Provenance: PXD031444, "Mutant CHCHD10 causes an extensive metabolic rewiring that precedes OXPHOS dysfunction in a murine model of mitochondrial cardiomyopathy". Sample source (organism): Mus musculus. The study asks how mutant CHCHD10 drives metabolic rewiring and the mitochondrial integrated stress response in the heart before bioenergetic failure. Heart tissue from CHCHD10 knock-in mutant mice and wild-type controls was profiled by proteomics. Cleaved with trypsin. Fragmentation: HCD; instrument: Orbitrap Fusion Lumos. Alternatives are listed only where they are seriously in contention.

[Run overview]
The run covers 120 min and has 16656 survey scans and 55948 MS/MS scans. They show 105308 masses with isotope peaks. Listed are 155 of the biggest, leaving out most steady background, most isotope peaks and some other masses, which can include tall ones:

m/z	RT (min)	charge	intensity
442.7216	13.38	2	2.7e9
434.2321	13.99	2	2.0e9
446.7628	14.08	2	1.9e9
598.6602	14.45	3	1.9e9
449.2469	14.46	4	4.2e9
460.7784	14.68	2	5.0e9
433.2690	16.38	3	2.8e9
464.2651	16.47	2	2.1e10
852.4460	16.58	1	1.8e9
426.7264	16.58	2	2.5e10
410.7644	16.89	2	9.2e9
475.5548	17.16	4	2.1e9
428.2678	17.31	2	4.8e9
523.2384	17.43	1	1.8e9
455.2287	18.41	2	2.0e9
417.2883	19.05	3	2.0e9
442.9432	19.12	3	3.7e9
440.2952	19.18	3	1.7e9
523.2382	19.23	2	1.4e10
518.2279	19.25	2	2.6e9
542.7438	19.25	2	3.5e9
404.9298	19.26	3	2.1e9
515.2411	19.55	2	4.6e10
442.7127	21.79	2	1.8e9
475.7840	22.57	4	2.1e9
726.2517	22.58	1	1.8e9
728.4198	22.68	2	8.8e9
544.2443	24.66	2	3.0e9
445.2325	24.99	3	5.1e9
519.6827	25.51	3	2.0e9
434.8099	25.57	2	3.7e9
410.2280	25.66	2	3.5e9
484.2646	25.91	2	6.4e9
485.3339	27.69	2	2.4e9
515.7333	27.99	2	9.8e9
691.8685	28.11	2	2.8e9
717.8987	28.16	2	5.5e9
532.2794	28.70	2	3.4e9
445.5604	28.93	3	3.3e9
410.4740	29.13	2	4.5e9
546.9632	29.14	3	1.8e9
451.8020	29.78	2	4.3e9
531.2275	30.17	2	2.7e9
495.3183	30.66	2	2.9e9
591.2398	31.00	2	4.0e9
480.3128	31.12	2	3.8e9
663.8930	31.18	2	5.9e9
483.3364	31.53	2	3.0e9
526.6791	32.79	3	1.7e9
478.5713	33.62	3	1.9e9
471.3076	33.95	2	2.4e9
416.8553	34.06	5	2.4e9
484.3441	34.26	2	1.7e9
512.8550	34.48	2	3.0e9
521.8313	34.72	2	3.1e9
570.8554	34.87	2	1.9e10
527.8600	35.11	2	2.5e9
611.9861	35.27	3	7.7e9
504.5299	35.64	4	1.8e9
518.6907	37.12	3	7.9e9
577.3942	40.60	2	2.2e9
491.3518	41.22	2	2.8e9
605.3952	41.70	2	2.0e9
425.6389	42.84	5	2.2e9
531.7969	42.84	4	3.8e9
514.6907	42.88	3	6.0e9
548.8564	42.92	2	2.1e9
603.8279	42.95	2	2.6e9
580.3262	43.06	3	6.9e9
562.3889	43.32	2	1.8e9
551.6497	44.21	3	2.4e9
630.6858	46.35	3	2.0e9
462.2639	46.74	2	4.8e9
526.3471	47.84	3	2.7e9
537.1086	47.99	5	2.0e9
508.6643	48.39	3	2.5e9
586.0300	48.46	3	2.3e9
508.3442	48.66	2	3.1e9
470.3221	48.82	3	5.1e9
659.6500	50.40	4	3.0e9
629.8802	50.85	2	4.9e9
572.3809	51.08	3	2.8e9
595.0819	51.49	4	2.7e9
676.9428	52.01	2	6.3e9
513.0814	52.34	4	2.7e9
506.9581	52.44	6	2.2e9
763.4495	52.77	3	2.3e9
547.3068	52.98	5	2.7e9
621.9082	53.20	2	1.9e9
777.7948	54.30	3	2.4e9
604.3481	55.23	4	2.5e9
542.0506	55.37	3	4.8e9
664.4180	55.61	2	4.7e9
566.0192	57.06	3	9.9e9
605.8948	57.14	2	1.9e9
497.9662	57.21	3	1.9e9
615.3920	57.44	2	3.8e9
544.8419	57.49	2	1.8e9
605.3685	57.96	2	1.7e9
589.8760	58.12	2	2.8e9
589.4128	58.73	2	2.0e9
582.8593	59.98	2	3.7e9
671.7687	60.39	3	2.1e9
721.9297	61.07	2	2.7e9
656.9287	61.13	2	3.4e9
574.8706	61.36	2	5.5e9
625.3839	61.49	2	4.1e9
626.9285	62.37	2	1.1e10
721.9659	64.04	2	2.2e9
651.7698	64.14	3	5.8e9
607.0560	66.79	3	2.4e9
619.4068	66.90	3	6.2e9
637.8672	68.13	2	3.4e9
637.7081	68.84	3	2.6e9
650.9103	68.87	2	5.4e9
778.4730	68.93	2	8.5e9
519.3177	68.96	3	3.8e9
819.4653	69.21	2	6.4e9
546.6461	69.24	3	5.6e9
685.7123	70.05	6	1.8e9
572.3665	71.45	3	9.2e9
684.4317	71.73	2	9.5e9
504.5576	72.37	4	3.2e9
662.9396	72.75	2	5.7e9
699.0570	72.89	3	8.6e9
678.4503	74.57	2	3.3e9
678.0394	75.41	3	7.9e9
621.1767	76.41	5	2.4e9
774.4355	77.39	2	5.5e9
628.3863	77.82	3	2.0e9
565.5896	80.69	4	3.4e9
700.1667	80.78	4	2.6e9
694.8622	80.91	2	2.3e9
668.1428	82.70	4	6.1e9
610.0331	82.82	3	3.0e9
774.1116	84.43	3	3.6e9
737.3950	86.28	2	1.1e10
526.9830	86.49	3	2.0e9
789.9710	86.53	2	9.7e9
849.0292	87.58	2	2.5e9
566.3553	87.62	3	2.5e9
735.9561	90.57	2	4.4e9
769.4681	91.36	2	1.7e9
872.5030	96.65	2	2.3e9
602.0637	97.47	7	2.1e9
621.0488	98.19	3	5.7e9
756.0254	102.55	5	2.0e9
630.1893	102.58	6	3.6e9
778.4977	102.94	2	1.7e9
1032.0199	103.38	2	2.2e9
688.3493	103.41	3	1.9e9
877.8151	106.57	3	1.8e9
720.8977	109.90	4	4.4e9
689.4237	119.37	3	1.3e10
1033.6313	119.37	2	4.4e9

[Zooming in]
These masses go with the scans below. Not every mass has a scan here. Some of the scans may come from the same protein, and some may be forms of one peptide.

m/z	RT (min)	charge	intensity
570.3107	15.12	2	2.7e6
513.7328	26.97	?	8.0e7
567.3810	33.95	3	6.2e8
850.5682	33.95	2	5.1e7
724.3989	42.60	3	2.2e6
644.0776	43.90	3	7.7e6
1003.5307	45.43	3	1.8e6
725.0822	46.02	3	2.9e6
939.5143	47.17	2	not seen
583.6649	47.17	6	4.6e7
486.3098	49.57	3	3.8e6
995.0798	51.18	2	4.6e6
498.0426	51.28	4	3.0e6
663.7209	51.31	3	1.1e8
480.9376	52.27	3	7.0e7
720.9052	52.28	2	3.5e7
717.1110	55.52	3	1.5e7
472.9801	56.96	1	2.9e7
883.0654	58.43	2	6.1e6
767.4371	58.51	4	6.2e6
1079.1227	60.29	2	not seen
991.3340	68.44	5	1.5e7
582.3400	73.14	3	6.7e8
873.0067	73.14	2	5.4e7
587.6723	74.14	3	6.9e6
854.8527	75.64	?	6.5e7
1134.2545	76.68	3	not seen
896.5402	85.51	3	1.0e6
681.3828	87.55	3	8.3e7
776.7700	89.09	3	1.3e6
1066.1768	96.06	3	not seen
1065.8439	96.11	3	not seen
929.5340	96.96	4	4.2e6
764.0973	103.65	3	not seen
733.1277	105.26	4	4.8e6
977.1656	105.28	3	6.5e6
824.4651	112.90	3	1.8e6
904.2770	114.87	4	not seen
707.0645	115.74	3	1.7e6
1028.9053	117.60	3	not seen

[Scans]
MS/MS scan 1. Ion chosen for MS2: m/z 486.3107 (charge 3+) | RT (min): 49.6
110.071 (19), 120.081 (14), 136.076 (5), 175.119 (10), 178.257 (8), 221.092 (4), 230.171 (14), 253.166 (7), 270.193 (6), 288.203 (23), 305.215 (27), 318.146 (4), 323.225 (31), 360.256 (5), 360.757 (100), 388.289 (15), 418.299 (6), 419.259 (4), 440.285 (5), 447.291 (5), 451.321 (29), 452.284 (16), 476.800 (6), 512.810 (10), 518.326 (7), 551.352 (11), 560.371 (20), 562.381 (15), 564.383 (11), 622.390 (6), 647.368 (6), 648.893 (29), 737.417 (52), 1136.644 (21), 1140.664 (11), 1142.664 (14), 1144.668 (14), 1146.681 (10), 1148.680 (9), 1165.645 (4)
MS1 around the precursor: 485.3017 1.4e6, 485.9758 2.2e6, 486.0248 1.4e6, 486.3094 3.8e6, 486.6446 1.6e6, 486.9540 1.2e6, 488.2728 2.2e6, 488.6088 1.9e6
Proposed sequence: [TMTpro]-FVADLRK[TMTpro], 95%
What each peak is: 451.321: y1; 360.757: y3++; 452.284: b1; 551.352: b2; 622.390: b3; 737.417: b4; 120.081: imm F; 305.215: tag ion

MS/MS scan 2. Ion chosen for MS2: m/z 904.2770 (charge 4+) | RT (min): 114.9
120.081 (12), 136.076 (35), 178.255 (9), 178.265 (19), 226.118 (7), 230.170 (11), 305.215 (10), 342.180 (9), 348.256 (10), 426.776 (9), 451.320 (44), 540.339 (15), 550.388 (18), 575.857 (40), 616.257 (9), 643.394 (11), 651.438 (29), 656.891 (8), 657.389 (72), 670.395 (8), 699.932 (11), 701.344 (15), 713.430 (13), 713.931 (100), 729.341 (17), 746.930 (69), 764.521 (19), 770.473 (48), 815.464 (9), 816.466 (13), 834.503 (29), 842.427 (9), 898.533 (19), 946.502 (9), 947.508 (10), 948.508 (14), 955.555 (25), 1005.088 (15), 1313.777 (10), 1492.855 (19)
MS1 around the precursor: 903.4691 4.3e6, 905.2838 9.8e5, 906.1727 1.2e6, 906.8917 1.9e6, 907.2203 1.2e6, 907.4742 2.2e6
Proposed sequence: [TMTpro]-K[TMTpro]DQVAYLIQQNVIPPFC[Carbamidomethyl]NLLTVK[TMTpro], 99%
What each peak is: 451.320: y1; 550.388: y2; 651.438: y3; 764.521: y4; 1492.855: y10; 746.930: y10++; 426.776: b2++; 540.339: b4++; 575.857: b5++; 1313.777: b6; 657.389: b6++; 713.931: b7++; 770.473: b8++; 834.503: b9++; 898.533: b10++; 955.555: b11++; 1005.088: b12++; 342.180: internal QNV; 616.257: internal PPFC[Carbamidomethyl]N; 729.341: internal PPFC[Carbamidomethyl]NL; 120.081: imm F; 136.076: imm Y; 305.215: tag ion

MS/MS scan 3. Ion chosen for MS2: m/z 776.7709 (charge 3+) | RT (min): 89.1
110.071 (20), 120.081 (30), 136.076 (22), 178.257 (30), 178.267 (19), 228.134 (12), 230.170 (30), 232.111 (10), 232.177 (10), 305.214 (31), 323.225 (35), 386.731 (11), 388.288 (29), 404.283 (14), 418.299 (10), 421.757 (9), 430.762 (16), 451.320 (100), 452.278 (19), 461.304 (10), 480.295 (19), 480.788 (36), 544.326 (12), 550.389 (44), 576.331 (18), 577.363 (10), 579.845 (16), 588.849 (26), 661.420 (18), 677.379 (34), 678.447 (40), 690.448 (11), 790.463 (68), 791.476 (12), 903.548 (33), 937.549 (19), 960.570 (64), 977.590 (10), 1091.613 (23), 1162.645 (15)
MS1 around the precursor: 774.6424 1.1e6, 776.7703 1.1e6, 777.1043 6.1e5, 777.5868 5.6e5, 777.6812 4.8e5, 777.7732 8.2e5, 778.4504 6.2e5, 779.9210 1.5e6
Proposed sequence: [TMTpro]-VGDTLLGMATQC[Carbamidomethyl]VQVK[TMTpro], 99%
What each peak is: 451.320: y1; 550.389: y2; 678.447: y3; 937.549: y5; 404.283: b1; 461.304: b2; 576.331: b3; 677.379: b4; 790.463: b5; 903.548: b6; 960.570: b7; 1091.613: b8; 1162.645: b9; 661.420: y3-NH3; 228.134: internal VQ; 305.214: tag ion

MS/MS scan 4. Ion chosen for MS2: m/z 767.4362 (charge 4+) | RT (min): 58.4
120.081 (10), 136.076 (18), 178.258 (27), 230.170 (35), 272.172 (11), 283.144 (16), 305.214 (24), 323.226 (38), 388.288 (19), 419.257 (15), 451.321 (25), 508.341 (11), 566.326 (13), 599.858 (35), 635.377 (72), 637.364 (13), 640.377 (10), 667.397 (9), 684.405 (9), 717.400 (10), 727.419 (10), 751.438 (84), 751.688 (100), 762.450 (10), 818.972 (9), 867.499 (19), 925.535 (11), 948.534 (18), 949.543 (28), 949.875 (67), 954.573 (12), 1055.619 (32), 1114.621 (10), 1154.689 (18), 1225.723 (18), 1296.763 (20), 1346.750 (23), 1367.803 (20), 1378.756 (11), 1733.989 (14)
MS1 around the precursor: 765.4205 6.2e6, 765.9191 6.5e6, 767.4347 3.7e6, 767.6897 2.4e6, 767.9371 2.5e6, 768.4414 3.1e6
Proposed sequence: [TMTpro]-NFAEK[TMTpro]APSM[Oxidation]VAAAVTYSK[TMTpro]PR, 99%
What each peak is: 272.172: y2; 954.573: y5; 1055.619: y6; 1154.689: y7; 1225.723: y8; 1296.763: y9; 1367.803: y10; 684.405: y10++; 419.257: b1; 566.326: b2; 637.364: b3; 599.858: b5++; 635.377: b6++; 727.419: b8++; 640.377: y9-NH3++; 1733.989: y14-CH4SO; 751.438: precursor-CH4SO++++; 120.081: imm F; 136.076: imm Y; 305.214: tag ion; 751.688: precursor-CH4SO++++ M+1

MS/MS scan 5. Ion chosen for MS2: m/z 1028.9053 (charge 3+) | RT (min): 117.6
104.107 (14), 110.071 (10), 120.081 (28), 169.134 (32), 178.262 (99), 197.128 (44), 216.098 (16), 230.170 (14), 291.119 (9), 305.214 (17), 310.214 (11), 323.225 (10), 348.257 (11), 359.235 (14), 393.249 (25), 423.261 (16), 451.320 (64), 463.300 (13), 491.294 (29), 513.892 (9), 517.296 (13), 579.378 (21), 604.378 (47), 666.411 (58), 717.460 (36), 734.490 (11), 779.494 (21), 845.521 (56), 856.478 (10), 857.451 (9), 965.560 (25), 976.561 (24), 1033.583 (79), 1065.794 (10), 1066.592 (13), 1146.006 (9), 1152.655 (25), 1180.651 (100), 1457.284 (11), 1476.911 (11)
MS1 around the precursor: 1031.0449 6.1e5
Proposed sequence: [TMTpro]-WILQMGFPVITVNTNTGEISQK[TMTpro], 98%
What each peak is: 451.320: y1; 579.378: y2; 666.411: y3; 779.494: y4; 965.560: y6; 491.294: b1; 604.378: b2; 717.460: b3; 845.521: b4; 976.561: b5; 1033.583: b6; 1180.651: b7; 463.300: a1; 1152.655: a7; 169.134: internal PV-CO; 197.128: internal PV; 216.098: internal NT; 310.214: internal PVI; 120.081: imm F; 305.214: tag ion

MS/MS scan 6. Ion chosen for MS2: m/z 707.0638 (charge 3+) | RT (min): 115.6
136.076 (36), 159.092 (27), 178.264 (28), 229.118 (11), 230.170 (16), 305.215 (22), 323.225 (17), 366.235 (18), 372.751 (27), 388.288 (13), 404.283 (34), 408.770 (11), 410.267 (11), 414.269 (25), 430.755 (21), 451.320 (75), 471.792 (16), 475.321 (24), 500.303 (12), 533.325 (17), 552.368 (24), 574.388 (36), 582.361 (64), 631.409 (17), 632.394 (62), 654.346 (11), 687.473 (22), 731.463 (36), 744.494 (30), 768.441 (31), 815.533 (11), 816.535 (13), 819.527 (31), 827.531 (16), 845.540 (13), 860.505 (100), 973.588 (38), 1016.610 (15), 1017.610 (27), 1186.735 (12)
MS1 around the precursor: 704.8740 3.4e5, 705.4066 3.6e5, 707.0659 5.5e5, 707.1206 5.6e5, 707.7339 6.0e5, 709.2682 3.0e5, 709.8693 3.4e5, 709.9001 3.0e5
Proposed sequence: [TMTpro]-DLVVELYSQWMK[TMTpro], 99%
What each peak is: 451.320: y1; 582.361: y2; 768.441: y3; 533.325: b2; 632.394: b3; 731.463: b4; 860.505: b5; 973.588: b6; 229.118: internal VE; 136.076: imm Y; 159.092: imm W; 305.215: tag ion

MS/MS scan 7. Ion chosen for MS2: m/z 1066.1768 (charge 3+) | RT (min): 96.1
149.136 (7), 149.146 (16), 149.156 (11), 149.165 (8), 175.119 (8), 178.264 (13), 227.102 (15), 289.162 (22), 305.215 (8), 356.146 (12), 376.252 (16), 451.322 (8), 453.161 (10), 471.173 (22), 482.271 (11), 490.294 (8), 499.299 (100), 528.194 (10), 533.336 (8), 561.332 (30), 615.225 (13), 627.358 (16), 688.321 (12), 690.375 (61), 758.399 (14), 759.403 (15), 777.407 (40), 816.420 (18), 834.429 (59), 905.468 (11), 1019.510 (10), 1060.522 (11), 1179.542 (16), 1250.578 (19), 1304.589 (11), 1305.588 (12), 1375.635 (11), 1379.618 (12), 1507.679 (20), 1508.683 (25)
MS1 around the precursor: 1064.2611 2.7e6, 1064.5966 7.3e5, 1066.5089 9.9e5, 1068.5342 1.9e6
Proposed sequence: [TMTpro]-AGGAESGPEEDALSLGAEAC[Carbamidomethyl]NFMQPLGGR at M+1, 99%
What each peak is: 175.119: y1; 289.162: y3; 499.299: y5; 627.358: y6; 758.399: y7; 905.468: y8; 1019.510: y9; 1179.542: y10; 1250.578: y11; 1379.618: y12; 1507.679: y14; 376.252: b1; 490.294: b3; 561.332: b4; 690.375: b5; 777.407: b6; 834.429: b7; 1060.522: b9; 1304.589: b11; 1375.635: b12; 482.271: y5-NH3; 759.403: b6-H2O; 816.420: b7-H2O; 533.336: a4; 227.102: internal PE; 356.146: internal PEE; 471.173: internal PEED; 305.215: tag ion; 1305.588: b11 M+1; 1508.683: y14 M+1

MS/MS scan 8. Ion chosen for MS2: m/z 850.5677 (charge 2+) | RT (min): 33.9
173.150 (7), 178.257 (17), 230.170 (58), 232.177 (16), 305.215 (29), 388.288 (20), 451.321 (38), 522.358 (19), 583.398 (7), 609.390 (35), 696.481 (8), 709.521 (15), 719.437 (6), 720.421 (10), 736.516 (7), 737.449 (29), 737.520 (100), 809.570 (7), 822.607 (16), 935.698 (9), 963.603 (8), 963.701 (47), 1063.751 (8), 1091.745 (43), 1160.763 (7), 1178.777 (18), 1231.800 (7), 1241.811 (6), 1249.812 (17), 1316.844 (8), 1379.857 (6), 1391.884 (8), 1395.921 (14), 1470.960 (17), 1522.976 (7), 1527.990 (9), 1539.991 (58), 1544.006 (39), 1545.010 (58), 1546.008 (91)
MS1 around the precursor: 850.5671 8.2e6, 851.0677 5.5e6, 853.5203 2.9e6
Proposed sequence: [TMTpro]-K[TMTpro]IIQSAK[TMTpro], 99%
What each peak is: 451.321: y1; 522.358: y2; 609.390: y3; 737.449: y4; 737.520: b1; 1091.745: b4; 1178.777: b5; 1249.812: b6; 719.437: y4-H2O; 720.421: y4-NH3; 1160.763: b5-H2O; 1231.800: b6-H2O; 709.521: a1; 822.607: a2; 935.698: a3; 1063.751: a4; 305.215: tag ion

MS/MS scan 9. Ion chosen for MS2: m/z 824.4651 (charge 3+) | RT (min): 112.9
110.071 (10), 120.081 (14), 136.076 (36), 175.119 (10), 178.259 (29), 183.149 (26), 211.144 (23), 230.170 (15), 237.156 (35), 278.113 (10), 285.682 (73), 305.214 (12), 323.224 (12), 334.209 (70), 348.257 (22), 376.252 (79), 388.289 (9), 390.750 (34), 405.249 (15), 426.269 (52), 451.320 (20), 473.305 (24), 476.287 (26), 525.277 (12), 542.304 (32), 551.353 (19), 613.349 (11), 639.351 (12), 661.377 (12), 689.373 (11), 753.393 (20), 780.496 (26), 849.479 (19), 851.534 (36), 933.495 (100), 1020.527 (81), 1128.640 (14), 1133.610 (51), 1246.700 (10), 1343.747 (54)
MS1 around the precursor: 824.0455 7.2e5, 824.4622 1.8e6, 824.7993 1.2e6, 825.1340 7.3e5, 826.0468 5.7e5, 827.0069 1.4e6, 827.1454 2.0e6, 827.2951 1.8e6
Proposed sequence: [TMTpro]-APPPIAYNPLLSPFFPQAAR, 99%
What each peak is: 175.119: y1; 542.304: y5; 689.373: y6; 933.495: y8; 1020.527: y9; 1133.610: y10; 1246.700: y11; 1343.747: y12; 376.252: b1; 473.305: b2; 780.496: b5; 851.534: b6; 1128.640: b8; 525.277: y5-NH3; 348.257: a1; 183.149: internal PI-CO; 211.144: internal PI; 278.113: internal YN; 405.249: internal PPPI; 476.287: internal PPPIA; 639.351: internal PPPIAY; 120.081: imm F; 136.076: imm Y; 305.214: tag ion

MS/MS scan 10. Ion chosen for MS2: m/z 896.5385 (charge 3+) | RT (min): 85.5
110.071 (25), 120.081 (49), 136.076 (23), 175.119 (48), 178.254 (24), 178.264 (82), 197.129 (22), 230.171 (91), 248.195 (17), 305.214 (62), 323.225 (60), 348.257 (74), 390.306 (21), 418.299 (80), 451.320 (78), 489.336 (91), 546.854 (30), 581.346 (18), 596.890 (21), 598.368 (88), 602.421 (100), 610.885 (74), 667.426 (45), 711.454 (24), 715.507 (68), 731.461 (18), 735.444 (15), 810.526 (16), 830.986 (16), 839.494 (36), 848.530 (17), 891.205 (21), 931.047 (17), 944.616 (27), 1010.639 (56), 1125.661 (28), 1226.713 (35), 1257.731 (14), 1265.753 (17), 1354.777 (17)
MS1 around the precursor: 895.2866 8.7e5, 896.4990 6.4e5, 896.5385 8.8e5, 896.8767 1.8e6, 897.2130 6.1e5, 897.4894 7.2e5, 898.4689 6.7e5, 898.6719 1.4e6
Proposed sequence: [TMTpro]-K[TMTpro]LQNQLQTDLSVIPVINR, 98%
What each peak is: 175.119: y1; 598.368: y5; 711.454: y6; 810.526: y7; 1010.639: y9; 1125.661: y10; 1226.713: y11; 1354.777: y12; 546.854: b4++; 610.885: b5++; 667.426: b6++; 731.461: b7++; 839.494: b9++; 581.346: y5-NH3; 830.986: b9-NH3++; 931.047: b11-NH3++; 305.214: tag ion

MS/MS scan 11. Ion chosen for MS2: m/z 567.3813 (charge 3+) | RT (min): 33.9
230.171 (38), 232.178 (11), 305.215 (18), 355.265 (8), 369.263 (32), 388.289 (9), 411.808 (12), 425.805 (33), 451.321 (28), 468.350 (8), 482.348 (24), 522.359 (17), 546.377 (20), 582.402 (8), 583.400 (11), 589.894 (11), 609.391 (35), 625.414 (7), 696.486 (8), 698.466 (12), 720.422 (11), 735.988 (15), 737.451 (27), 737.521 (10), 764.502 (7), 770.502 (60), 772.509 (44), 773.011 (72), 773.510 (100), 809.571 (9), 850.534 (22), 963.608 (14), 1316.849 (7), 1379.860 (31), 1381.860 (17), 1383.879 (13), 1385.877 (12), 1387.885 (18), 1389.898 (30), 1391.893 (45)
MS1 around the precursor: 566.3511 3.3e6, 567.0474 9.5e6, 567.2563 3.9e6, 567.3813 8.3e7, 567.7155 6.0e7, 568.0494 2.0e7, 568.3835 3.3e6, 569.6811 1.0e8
Same neutral mass as scan 8, in a different charge state and at about the same time. The peaks in common include that scan's b1, y1, y2, y3 and y4.
Proposed sequence: [TMTpro]-K[TMTpro]IIQSAK[TMTpro], 99%
What each peak is: 451.321: y1; 522.359: y2; 609.391: y3; 737.451: y4; 850.534: y5; 737.521: b1; 369.263: b1++; 425.805: b2++; 482.348: b3++; 546.377: b4++; 589.894: b5++; 625.414: b6++; 720.422: y4-NH3; 305.215: tag ion

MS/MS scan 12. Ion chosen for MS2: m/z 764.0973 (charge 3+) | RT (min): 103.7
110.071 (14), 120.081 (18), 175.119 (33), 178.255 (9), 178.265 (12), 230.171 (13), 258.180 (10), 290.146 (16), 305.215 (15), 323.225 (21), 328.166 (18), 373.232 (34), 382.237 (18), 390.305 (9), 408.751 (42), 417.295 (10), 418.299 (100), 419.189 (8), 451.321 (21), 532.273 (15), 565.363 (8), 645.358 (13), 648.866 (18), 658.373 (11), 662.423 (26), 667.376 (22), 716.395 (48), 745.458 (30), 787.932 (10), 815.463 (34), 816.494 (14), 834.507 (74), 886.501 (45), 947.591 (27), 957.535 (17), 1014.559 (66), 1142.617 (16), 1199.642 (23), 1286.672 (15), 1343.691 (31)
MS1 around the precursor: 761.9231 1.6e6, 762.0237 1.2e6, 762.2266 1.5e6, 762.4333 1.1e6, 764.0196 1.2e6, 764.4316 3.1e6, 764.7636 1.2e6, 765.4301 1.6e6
Proposed sequence: [TMTpro]-LPFTALGSGQGAAVALLEDR, 99%
What each peak is: 175.119: y1; 290.146: y2; 419.189: y3; 532.273: y4; 645.358: y5; 716.395: y6; 815.463: y7; 886.501: y8; 957.535: y9; 1014.559: y10; 1142.617: y11; 1199.642: y12; 1286.672: y13; 1343.691: y14; 418.299: b1; 662.423: b3; 834.507: b5; 947.591: b6; 745.458: b4-H2O; 816.494: b5-H2O; 390.305: a1; 120.081: imm F; 305.215: tag ion

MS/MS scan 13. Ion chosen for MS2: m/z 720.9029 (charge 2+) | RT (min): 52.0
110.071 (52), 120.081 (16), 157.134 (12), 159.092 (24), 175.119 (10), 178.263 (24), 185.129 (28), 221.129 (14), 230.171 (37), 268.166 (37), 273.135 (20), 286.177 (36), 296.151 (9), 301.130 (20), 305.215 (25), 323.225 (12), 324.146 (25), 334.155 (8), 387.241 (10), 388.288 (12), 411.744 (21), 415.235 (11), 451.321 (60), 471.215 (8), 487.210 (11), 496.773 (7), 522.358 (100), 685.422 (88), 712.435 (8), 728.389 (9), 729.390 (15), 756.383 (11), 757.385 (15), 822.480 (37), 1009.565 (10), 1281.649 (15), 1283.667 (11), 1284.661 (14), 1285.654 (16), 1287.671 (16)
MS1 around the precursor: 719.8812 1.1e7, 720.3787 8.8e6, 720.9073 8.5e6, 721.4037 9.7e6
Proposed sequence: LATFWHYAK[TMTpro], 99%
What each peak is: 451.321: y1; 522.358: y2; 685.422: y3; 822.480: y4; 411.744: y4++; 185.129: b2; 286.177: b3; 756.383: b6; 268.166: b3-H2O; 415.235: b4-H2O; 157.134: a2; 728.389: a6; 273.135: internal HY-CO; 296.151: internal WH-CO; 301.130: internal HY; 324.146: internal WH; 334.155: internal FW; 471.215: internal FWH; 487.210: internal WHY; 110.071: imm H; 120.081: imm F; 159.092: imm W; 305.215: tag ion

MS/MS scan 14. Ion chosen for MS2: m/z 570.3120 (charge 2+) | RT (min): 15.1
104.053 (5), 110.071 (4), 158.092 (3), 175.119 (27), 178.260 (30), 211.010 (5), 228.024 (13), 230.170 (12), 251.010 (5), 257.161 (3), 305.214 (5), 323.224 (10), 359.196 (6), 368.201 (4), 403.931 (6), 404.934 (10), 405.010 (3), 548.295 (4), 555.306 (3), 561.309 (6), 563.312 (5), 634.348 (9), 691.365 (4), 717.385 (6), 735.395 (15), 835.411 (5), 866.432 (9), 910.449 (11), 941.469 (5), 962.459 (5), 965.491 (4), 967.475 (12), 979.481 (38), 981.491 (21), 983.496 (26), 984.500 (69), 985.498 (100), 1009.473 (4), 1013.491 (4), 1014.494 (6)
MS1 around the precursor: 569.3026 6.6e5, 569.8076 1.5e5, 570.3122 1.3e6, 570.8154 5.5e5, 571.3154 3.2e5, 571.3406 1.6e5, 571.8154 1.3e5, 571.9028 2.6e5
Proposed sequence: [TMTpro]-GNSATMVR, 99%
What each peak is: 175.119: y1; 563.312: b3; 634.348: b4; 735.395: b5; 866.432: b6; 158.092: y1-NH3; 257.161: y2-NH3; 717.385: b5-H2O; 561.309: precursor-H2O++; 104.053: imm M; 305.214: tag ion

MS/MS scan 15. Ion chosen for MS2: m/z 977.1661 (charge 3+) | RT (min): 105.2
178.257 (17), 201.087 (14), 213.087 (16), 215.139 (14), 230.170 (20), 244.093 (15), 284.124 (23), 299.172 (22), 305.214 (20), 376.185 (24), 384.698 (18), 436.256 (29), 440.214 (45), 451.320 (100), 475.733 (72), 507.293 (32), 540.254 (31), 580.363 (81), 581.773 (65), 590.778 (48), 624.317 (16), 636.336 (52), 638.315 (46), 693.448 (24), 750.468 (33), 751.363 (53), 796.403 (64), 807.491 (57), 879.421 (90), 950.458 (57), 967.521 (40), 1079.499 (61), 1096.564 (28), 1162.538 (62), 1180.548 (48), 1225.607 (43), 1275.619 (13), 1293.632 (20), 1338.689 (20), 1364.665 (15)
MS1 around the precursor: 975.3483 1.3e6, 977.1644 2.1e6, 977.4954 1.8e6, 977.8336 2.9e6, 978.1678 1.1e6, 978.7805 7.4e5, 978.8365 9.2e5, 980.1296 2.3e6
Proposed sequence: [TMTpro]-MAEDQAETIANLIEEC[Carbamidomethyl]GGLEK[TMTpro], 99%
What each peak is: 451.320: y1; 580.363: y2; 693.448: y3; 750.468: y4; 807.491: y5; 967.521: y6; 1096.564: y7; 1225.607: y8; 1338.689: y9; 436.256: b1; 507.293: b2; 636.336: b3; 751.363: b4; 879.421: b5; 950.458: b6; 1079.499: b7; 1180.548: b8; 1293.632: b9; 1364.665: b10; 1162.538: b8-H2O; 1275.619: b9-H2O; 201.087: internal AE; 215.139: internal TI; 244.093: internal DQ; 299.172: internal IAN; 305.214: tag ion

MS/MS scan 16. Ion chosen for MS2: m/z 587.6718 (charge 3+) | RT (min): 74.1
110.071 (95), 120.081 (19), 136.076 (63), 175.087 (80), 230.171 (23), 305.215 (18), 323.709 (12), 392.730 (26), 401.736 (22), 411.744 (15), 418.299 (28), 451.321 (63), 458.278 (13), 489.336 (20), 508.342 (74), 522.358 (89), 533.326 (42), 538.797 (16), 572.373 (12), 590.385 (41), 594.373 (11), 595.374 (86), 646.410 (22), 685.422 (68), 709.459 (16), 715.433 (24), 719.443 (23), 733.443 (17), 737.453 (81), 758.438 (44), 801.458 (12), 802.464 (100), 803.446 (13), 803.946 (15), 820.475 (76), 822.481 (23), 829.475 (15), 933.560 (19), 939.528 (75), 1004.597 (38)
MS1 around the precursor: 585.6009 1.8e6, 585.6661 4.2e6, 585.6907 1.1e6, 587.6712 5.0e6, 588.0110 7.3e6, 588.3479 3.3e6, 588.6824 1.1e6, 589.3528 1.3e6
Compared with scan 13, the neutral mass is about 320.20 Da heavier. Recurring here: that scan's y1, y2, y3, y4 and y4++.
Proposed sequence: [TMTpro]-LATFW[Oxidation]HYAK[TMTpro], 90%
What each peak is: 451.321: y1; 522.358: y2; 685.422: y3; 822.481: y4; 411.744: y4++; 418.299: b1; 489.336: b2; 590.385: b3; 737.453: b4; 939.528: b5; 538.797: b6++; 572.373: b3-H2O; 719.443: b4-H2O; 709.459: a4; 110.071: imm H; 120.081: imm F; 136.076: imm Y; 305.215: tag ion

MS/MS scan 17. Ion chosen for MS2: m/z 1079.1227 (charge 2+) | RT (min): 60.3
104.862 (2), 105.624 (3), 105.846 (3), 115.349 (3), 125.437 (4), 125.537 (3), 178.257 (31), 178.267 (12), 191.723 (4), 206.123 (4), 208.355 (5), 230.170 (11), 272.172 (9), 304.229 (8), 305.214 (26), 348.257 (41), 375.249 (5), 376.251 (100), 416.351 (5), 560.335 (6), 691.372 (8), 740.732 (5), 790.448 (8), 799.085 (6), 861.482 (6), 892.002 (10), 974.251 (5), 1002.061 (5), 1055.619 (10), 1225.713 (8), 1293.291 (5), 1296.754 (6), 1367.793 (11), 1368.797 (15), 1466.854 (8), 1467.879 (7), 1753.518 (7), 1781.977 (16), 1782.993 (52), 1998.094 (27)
Compared with scan 4, the neutral mass is about 909.48 Da lighter. The peaks in common include that scan's y2, y6, y8, y9 and y10.
Proposed sequence: [TMTpro]-APSMVAAAVTYSK[TMTpro]PR, 99%
What each peak is: 272.172: y2; 1055.619: y6; 1225.713: y8; 1296.754: y9; 1367.793: y10; 1466.854: y11; 1781.977: y14; 376.251: b1; 560.335: b3; 691.372: b4; 790.448: b5; 861.482: b6; 348.257: a1; 305.214: tag ion; 1368.797: y10 M+1

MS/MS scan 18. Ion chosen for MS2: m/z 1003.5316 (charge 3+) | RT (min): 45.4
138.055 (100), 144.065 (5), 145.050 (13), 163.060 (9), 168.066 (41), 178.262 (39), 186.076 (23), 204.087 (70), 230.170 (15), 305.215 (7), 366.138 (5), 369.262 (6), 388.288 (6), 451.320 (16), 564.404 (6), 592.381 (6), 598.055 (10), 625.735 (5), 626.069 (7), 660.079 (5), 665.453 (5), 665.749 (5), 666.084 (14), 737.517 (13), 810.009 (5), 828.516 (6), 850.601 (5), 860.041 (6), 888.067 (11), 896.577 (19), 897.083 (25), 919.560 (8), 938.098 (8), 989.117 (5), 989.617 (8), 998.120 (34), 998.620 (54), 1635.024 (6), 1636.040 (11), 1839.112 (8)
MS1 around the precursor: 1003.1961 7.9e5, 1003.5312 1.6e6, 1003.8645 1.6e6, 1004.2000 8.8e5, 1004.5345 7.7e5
Proposed sequence: [TMTpro]-K[TMTpro]LN[Glycan:HexNAc2Hex5]YTLK[TMTpro], 90%
What each peak is: 451.320: y1; 564.404: y2; 665.453: y3; 828.516: y4; 737.517: b1; 369.262: b1++; 850.601: b2; 138.055: oxonium HexNAc fragment; 144.065: oxonium HexNAc fragment; 168.066: oxonium HexNAc-2H2O; 186.076: oxonium HexNAc-H2O; 204.087: oxonium HexNAc; 366.138: oxonium HexHexNAc; 598.055: Y0+++; 665.749: Y1+++; 896.577: Y0++; 998.120: Y1++; 305.215: tag ion; 897.083: Y0++ M+1; 998.620: Y1++ M+1

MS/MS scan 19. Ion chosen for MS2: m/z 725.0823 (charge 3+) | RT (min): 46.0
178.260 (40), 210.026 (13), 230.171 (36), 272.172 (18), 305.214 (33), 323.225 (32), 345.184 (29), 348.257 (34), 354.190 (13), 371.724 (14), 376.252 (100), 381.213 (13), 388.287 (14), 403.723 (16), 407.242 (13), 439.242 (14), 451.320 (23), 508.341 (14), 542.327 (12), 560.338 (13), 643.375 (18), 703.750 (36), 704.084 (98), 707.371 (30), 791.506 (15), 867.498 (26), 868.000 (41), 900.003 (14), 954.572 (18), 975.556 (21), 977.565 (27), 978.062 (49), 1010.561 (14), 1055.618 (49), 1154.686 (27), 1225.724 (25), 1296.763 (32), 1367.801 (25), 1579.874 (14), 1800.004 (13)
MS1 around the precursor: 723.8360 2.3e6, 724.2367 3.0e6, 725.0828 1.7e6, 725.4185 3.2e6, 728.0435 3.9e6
Against scan 17, the neutral mass is about 15.99 Da heavier. Recurring here: scan 17's b1, b3, y2, y6, y8, y9 and y10. Moved by the same mass: scan 17's b4 to 707.371.
Proposed sequence: [TMTpro]-APSM[Oxidation]VAAAVTYSK[TMTpro]PR, 99%
What each peak is: 272.172: y2; 791.506: y4; 954.572: y5; 1055.618: y6; 1154.686: y7; 1225.724: y8; 1296.763: y9; 1367.801: y10; 376.252: b1; 560.338: b3; 707.371: b4; 542.327: b3-H2O; 643.375: b4-CH4SO; 348.257: a1; 703.750: precursor-CH4SO+++; 305.214: tag ion

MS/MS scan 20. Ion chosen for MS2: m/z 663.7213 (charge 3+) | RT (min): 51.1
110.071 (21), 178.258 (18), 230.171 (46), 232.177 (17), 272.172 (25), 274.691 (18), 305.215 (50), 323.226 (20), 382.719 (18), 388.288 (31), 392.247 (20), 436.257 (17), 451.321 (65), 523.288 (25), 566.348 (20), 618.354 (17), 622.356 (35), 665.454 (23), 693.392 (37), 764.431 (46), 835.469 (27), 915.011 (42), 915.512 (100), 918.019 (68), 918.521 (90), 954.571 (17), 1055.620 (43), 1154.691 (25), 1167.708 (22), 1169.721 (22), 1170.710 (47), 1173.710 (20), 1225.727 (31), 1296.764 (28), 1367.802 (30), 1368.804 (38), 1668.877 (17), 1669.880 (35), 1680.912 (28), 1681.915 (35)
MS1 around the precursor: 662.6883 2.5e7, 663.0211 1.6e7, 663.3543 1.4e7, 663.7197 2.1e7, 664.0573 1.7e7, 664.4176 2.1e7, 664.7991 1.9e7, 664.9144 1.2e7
Against scan 17, the neutral mass is about 168.09 Da lighter. Recurring here: that scan's y2, y6, y8, y9 and y10. Moved by the same mass: scan 17's b3 to 392.247 (b1 here), b4 to 523.288 (b2 here), b5 to 622.356 (b3 here), b6 to 693.392 (b4 here).
Proposed sequence: [TMTpro]-SMVAAAVTYSK[TMTpro]PR, 99%
What each peak is: 272.172: y2; 954.571: y5; 1055.620: y6; 1154.691: y7; 1225.727: y8; 1296.764: y9; 1367.802: y10; 392.247: b1; 523.288: b2; 622.356: b3; 693.392: b4; 764.431: b5; 835.469: b6; 305.215: tag ion; 1368.804: y10 M+1

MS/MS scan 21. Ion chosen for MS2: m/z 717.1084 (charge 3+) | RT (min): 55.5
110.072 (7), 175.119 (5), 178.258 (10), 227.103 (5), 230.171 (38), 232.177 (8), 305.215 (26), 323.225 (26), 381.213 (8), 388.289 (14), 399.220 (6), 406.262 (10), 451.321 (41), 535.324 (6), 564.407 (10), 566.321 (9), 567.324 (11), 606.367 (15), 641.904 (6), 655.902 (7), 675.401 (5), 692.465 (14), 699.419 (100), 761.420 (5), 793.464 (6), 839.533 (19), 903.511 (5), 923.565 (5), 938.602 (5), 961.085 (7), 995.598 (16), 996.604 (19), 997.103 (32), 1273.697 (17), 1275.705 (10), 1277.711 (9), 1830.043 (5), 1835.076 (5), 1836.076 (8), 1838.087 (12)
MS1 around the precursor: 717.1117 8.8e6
Proposed sequence: [TMTpro]-TTTGNK[TMTpro]VFGALK[TMTpro], 99%
What each peak is: 451.321: y1; 564.407: y2; 692.465: y4; 839.533: y5; 938.602: y6; 406.262: b1; 606.367: b6++; 655.902: b7++; 793.464: b10++; 761.420: b5-H2O; 305.215: tag ion

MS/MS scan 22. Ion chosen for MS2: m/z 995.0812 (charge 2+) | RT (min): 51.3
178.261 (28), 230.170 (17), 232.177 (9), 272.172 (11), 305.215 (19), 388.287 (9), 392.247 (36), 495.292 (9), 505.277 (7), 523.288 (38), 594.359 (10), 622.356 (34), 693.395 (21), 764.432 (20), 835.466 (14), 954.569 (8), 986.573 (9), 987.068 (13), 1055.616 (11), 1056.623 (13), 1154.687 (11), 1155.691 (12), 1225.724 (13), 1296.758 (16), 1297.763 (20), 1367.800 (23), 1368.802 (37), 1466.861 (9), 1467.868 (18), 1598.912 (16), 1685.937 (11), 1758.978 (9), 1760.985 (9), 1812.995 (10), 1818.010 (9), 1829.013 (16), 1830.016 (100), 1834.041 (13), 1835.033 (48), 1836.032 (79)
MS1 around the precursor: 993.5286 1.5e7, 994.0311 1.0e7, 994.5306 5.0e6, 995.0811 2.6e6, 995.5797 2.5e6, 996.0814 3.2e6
The same neutral mass as scan 20, in a different charge state and at about the same time. Recurring here: that scan's b6, y2, y5, y6, y7, y8, y9 and y10.
Proposed sequence: [TMTpro]-SMVAAAVTYSK[TMTpro]PR, 99%
What each peak is: 272.172: y2; 954.569: y5; 1055.616: y6; 1154.687: y7; 1225.724: y8; 1296.758: y9; 1367.800: y10; 1466.861: y11; 392.247: b1; 523.288: b2; 622.356: b3; 693.395: b4; 764.432: b5; 835.466: b6; 505.277: b2-H2O; 495.292: a2; 594.359: a3; 986.573: precursor-NH3++; 305.215: tag ion; 987.068: precursor-NH3++ M+1; 1056.623: y6 M+1; 1155.691: y7 M+1; 1297.763: y9 M+1; 1368.802: y10 M+1

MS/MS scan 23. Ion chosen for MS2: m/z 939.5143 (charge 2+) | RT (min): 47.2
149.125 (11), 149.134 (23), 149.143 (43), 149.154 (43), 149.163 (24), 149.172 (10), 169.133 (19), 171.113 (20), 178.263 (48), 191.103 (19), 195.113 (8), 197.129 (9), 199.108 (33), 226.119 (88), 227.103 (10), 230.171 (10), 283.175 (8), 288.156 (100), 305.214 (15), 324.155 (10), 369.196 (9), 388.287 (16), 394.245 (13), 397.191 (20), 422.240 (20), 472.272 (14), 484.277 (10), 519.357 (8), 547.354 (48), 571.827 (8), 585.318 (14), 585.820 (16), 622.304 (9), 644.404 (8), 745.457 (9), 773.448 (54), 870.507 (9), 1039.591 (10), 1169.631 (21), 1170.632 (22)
Proposed sequence: GGK[TMTpro]PEPPAMPQPVPTA, 99%
What each peak is: 191.103: y2; 288.156: y3; 484.277: y5; 547.354: b3; 644.404: b4; 773.448: b5; 870.507: b6; 1169.631: b9; 585.318: b9++; 519.357: a3; 745.457: a5; 324.155: internal PEP; 397.191: internal PPAM; 422.240: internal PQPV; 622.304: internal PPAMPQ; 305.214: tag ion; 585.820: b9++ M+1; 1170.632: b9 M+1

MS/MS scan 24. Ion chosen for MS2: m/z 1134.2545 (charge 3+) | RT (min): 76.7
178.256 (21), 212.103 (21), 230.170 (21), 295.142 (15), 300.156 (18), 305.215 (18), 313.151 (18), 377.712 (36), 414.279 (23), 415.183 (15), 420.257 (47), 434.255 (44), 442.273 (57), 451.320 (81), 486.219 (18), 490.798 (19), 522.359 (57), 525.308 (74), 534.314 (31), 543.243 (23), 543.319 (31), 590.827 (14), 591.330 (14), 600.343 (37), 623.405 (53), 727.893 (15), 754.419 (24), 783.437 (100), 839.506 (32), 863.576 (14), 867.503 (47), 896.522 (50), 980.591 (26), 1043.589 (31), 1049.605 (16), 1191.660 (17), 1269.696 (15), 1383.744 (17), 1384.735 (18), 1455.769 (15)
Proposed sequence: not identified
Some peaks fit a peptide that may have been co-isolated: [TMTpro]-HTGPGILSMANAGPNTNGSQFFIC[Carbamidomethyl]TAK[TMTpro], charge 3, m/z 1133.92; its peaks: 451.320: y1; 522.359: y2; 543.319: b2; 600.343: b3; 623.405: y3; 754.419: b5; 783.437: y4; 867.503: b6; 896.522: y5; 980.591: b7; 1043.589: y6; 1269.696: b10; 1383.744: b11

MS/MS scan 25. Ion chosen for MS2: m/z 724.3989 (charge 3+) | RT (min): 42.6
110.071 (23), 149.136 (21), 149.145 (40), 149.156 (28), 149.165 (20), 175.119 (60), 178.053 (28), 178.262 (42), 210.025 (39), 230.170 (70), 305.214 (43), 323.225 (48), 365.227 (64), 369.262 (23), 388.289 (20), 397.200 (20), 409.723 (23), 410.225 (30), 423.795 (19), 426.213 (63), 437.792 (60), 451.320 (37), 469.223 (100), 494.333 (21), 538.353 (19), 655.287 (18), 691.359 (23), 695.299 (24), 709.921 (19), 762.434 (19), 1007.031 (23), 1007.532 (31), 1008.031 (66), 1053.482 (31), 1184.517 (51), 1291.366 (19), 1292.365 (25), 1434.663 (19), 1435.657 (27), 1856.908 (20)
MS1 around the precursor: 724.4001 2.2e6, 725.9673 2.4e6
Proposed sequence: [TMTpro]-K[TMTpro]HIMGQNVADYMR, 99%
What each peak is: 175.119: y1; 469.223: y3; 655.287: y5; 1053.482: y9; 1184.517: y10; 1434.663: y12; 369.262: b1++; 437.792: b2++; 494.333: b3++; 110.071: imm H; 305.214: tag ion; 1435.657: y12 M+1

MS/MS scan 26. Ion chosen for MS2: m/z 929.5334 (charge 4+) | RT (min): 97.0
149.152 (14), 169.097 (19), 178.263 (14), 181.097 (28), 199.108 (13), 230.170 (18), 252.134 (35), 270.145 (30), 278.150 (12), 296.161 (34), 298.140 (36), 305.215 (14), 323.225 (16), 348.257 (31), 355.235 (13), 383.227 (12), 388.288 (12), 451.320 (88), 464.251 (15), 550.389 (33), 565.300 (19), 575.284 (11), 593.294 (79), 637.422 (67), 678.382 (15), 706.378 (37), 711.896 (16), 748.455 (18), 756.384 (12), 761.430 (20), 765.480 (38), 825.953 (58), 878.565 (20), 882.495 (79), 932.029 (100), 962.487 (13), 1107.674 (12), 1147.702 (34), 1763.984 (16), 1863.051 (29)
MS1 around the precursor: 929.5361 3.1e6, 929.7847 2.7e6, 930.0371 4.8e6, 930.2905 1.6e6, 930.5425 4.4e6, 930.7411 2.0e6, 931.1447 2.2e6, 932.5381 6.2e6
Proposed sequence: LATFWHYAK[TMTpro]VELVPPTPAEIPTAIQSVK[TMTpro], 90%
What each peak is: 451.320: y1; 550.389: y2; 637.422: y3; 765.480: y4; 878.565: y5; 1147.702: y8; 756.384: b6; 711.896: b9++; 761.430: b10++; 825.953: b11++; 1763.984: b12; 882.495: b12++; 1863.051: b13; 932.029: b13++; 748.455: y4-NH3; 169.097: internal PA; 181.097: internal PT-H2O; 199.108: internal PT; 252.134: internal TPA-H2O; 270.145: internal TPA; 278.150: internal PPT-H2O; 296.161: internal PPT; 298.140: internal PAE; 383.227: internal IPTA; 464.251: internal PPTPA; 593.294: internal PPTPAE; 305.215: tag ion

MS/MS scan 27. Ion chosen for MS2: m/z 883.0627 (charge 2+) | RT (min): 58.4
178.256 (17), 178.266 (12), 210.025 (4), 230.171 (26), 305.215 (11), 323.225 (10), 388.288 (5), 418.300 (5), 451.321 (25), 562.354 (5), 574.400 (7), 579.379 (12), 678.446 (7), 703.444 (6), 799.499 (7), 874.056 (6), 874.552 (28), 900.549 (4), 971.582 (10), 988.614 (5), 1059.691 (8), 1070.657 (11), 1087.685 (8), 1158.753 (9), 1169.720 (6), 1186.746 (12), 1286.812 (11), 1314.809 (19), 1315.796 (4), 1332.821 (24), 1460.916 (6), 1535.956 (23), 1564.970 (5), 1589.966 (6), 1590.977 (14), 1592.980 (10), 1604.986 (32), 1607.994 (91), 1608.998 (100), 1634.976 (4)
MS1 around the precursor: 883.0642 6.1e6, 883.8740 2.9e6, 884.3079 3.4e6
Proposed sequence: [TMTpro]-IRELTAVVQK[TMTpro], 99%
What each peak is: 451.321: y1; 579.379: y2; 678.446: y3; 418.300: b1; 574.400: b2; 703.444: b3; 988.614: b6; 1087.685: b7; 1186.746: b8; 1314.809: b9; 562.354: y2-NH3; 799.499: b4-NH3; 900.549: b5-NH3; 971.582: b6-NH3; 1070.657: b7-NH3; 1169.720: b8-NH3; 1059.691: a7; 1158.753: a8; 1286.812: a9; 874.056: precursor-H2O++; 874.552: precursor-NH3++; 305.215: tag ion

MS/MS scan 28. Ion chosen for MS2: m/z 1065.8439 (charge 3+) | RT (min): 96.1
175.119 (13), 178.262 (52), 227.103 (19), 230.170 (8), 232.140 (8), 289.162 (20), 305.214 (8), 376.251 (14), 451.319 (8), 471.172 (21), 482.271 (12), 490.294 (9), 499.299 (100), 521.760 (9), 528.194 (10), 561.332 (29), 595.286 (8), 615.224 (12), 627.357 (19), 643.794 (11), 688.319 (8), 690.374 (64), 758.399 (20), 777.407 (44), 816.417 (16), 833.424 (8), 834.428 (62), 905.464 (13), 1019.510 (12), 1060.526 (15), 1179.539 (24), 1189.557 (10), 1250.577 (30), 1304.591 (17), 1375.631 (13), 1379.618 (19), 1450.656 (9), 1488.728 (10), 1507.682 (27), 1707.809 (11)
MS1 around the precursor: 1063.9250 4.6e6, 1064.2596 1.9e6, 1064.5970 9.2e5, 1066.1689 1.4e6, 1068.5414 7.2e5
Proposed sequence: [TMTpro]-AGGAESGPEEDALSLGAEAC[Carbamidomethyl]NFMQPLGGR, 99%
What each peak is: 175.119: y1; 232.140: y2; 289.162: y3; 499.299: y5; 627.357: y6; 758.399: y7; 905.464: y8; 1019.510: y9; 1179.539: y10; 1250.577: y11; 1379.618: y12; 1450.656: y13; 1507.682: y14; 1707.809: y16; 376.251: b1; 490.294: b3; 561.332: b4; 690.374: b5; 777.407: b6; 834.428: b7; 1060.526: b9; 1189.557: b10; 1304.591: b11; 1375.631: b12; 482.271: y5-NH3; 816.417: b7-H2O; 227.103: internal PE; 471.172: internal PEED; 305.214: tag ion

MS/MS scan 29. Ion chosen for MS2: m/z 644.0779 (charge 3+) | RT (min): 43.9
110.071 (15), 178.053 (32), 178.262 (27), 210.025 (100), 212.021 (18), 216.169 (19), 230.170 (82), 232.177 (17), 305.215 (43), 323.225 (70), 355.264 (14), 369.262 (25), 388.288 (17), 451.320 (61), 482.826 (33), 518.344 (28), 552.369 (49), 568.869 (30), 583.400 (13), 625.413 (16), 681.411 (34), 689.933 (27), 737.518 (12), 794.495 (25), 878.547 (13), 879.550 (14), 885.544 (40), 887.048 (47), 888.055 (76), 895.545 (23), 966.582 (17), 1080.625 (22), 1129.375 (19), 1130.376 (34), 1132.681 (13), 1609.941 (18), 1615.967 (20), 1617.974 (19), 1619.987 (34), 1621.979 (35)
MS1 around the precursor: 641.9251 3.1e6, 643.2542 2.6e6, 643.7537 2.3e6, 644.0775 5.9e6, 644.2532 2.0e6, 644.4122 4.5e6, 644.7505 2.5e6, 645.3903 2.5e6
Proposed sequence: [TMTpro]-K[TMTpro]LNSLVSEK[TMTpro], 90%
What each peak is: 451.320: y1; 879.550: y5; 966.582: y6; 1080.625: y7; 737.518: b1; 369.262: b1++; 482.826: b3++; 305.215: tag ion

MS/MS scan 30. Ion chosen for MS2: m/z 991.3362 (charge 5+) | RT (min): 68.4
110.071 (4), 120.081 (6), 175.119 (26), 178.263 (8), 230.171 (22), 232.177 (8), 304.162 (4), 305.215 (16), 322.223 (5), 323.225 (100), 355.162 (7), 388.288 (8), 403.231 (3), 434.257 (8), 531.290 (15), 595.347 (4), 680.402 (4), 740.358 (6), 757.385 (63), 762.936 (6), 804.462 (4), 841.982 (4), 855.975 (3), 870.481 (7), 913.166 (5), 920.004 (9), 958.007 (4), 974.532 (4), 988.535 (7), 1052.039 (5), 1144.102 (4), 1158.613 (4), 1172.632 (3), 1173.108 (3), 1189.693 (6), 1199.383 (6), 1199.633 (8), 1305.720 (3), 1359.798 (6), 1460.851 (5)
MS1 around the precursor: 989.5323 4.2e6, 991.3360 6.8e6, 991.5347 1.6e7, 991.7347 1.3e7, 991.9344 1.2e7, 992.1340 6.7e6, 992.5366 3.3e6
Proposed sequence: no reliable match

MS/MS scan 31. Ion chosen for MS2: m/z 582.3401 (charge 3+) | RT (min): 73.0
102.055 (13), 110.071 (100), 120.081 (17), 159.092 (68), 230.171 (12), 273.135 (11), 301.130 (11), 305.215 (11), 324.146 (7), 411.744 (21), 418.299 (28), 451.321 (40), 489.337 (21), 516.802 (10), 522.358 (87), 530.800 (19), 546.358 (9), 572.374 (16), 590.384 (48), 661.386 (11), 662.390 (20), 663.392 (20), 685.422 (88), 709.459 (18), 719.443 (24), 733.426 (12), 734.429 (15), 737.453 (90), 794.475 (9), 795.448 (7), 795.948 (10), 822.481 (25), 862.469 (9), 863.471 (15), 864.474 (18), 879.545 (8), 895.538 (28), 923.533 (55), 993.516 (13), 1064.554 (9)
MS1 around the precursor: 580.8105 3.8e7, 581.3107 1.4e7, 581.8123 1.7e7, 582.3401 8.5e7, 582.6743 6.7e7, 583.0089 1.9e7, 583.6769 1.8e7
Compared with scan 13, this peptide measures about 304.21 Da heavier. Recurring here: scan 13's y1, y2, y3, y4 and y4++. Moved by the same mass: that scan's b2 to 489.337, b3 to 590.384.
Proposed sequence: [TMTpro]-LATFWHYAK[TMTpro], 99%
What each peak is: 451.321: y1; 522.358: y2; 685.422: y3; 822.481: y4; 411.744: y4++; 418.299: b1; 489.337: b2; 590.384: b3; 737.453: b4; 923.533: b5; 530.800: b6++; 572.374: b3-H2O; 719.443: b4-H2O; 709.459: a4; 895.538: a5; 273.135: internal HY-CO; 301.130: internal HY; 324.146: internal WH; 110.071: imm H; 120.081: imm F; 159.092: imm W; 305.215: tag ion

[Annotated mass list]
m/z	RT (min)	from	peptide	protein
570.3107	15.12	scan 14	[TMTpro]-GNSATMVR	Slc25a42
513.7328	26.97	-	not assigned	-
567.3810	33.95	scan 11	[TMTpro]-K[TMTpro]IIQSAK[TMTpro]	Atp5mg
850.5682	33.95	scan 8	[TMTpro]-K[TMTpro]IIQSAK[TMTpro]	Atp5mg
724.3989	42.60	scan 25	[TMTpro]-K[TMTpro]HIMGQNVADYMR	Rpl5
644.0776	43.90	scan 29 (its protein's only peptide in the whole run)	[TMTpro]-K[TMTpro]LNSLVSEK[TMTpro]	Ift81 (rests on one peptide)
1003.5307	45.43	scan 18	[TMTpro]-K[TMTpro]LN[Glycan:HexNAc2Hex5]YTLK[TMTpro]	Anpep
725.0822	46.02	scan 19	[TMTpro]-APSM[Oxidation]VAAAVTYSK[TMTpro]PR	Atp5mg
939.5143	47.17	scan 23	GGK[TMTpro]PEPPAMPQPVPTA	Rps3
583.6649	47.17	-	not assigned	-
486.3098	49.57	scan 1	[TMTpro]-FVADLRK[TMTpro]	Pmm2
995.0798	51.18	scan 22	[TMTpro]-SMVAAAVTYSK[TMTpro]PR	Atp5mg
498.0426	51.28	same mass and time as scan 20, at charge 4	[TMTpro]-SMVAAAVTYSK[TMTpro]PR	Atp5mg
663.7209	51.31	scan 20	[TMTpro]-SMVAAAVTYSK[TMTpro]PR	Atp5mg
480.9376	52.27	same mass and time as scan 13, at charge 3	LATFWHYAK[TMTpro]	Atp5mg
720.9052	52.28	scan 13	LATFWHYAK[TMTpro]	Atp5mg
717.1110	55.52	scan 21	[TMTpro]-TTTGNK[TMTpro]VFGALK[TMTpro]	Rpl5
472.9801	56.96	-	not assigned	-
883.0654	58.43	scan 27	[TMTpro]-IRELTAVVQK[TMTpro]	Rps3
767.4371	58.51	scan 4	[TMTpro]-NFAEK[TMTpro]APSM[Oxidation]VAAAVTYSK[TMTpro]PR	Atp5mg
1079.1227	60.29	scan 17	[TMTpro]-APSMVAAAVTYSK[TMTpro]PR	Atp5mg
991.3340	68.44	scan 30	not assigned	-
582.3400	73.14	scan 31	[TMTpro]-LATFWHYAK[TMTpro]	Atp5mg
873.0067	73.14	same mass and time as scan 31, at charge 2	[TMTpro]-LATFWHYAK[TMTpro]	Atp5mg
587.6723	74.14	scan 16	[TMTpro]-LATFW[Oxidation]HYAK[TMTpro]	Atp5mg
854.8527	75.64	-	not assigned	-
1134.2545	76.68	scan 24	not assigned	-
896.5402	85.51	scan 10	[TMTpro]-K[TMTpro]LQNQLQTDLSVIPVINR	Anpep
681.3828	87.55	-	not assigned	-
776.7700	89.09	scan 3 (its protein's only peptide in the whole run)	[TMTpro]-VGDTLLGMATQC[Carbamidomethyl]VQVK[TMTpro]	Ago4 (or a close relative) (rests on one peptide)
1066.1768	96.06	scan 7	[TMTpro]-AGGAESGPEEDALSLGAEAC[Carbamidomethyl]NFMQPLGGR at M+1	Synpo2l
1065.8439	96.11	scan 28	[TMTpro]-AGGAESGPEEDALSLGAEAC[Carbamidomethyl]NFMQPLGGR	Synpo2l
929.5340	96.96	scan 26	LATFWHYAK[TMTpro]VELVPPTPAEIPTAIQSVK[TMTpro]	Atp5mg
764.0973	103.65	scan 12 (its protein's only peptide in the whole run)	[TMTpro]-LPFTALGSGQGAAVALLEDR	Psmb10 (rests on one peptide)
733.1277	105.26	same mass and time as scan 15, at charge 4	[TMTpro]-MAEDQAETIANLIEEC[Carbamidomethyl]GGLEK[TMTpro]	Kpna4
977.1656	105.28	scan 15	[TMTpro]-MAEDQAETIANLIEEC[Carbamidomethyl]GGLEK[TMTpro]	Kpna4
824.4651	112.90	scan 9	[TMTpro]-APPPIAYNPLLSPFFPQAAR	Synpo2l
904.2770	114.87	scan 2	[TMTpro]-K[TMTpro]DQVAYLIQQNVIPPFC[Carbamidomethyl]NLLTVK[TMTpro]	Kpna4
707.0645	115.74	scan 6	[TMTpro]-DLVVELYSQWMK[TMTpro]	Anpep
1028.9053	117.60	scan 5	[TMTpro]-WILQMGFPVITVNTNTGEISQK[TMTpro]	Anpep

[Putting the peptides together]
- Scans 2 and 15: 2 peptides of Importin subunit alpha-3 (Kpna4, O35343). These scans cover residues 401-423 and 441-461 of its 521 residues.
- Scans 4, 8, 11, 13, 16, 17, 19, 20, 22, 26 and 31: 6 peptides of ATP synthase F(0) complex subunit g, mitochondrial (Atp5mg, Q9CPQ8). These scans cover residues 7-61 of its 103 residues.
- Scans 5, 6, 10 and 18: 4 peptides of Aminopeptidase N (Anpep, P97449). These scans cover residues 126-132, 543-564, 640-657 and 769-780 of its 966 residues.
- Scans 7, 9 and 28: 2 peptides of Synaptopodin 2-like protein (Synpo2l, Q8BWB1). These scans cover residues 662-690 and 806-825 of its 975 residues.
- Scans 21 and 25: 2 peptides of Large ribosomal subunit protein uL18 (Rpl5, P47962). These scans cover residues 153-164 and 197-209 of its 297 residues.
- Scans 23 and 27: 2 peptides of Small ribosomal subunit protein uS3 (Rps3, P62908). These scans cover residues 66-75 and 228-243 of its 243 residues.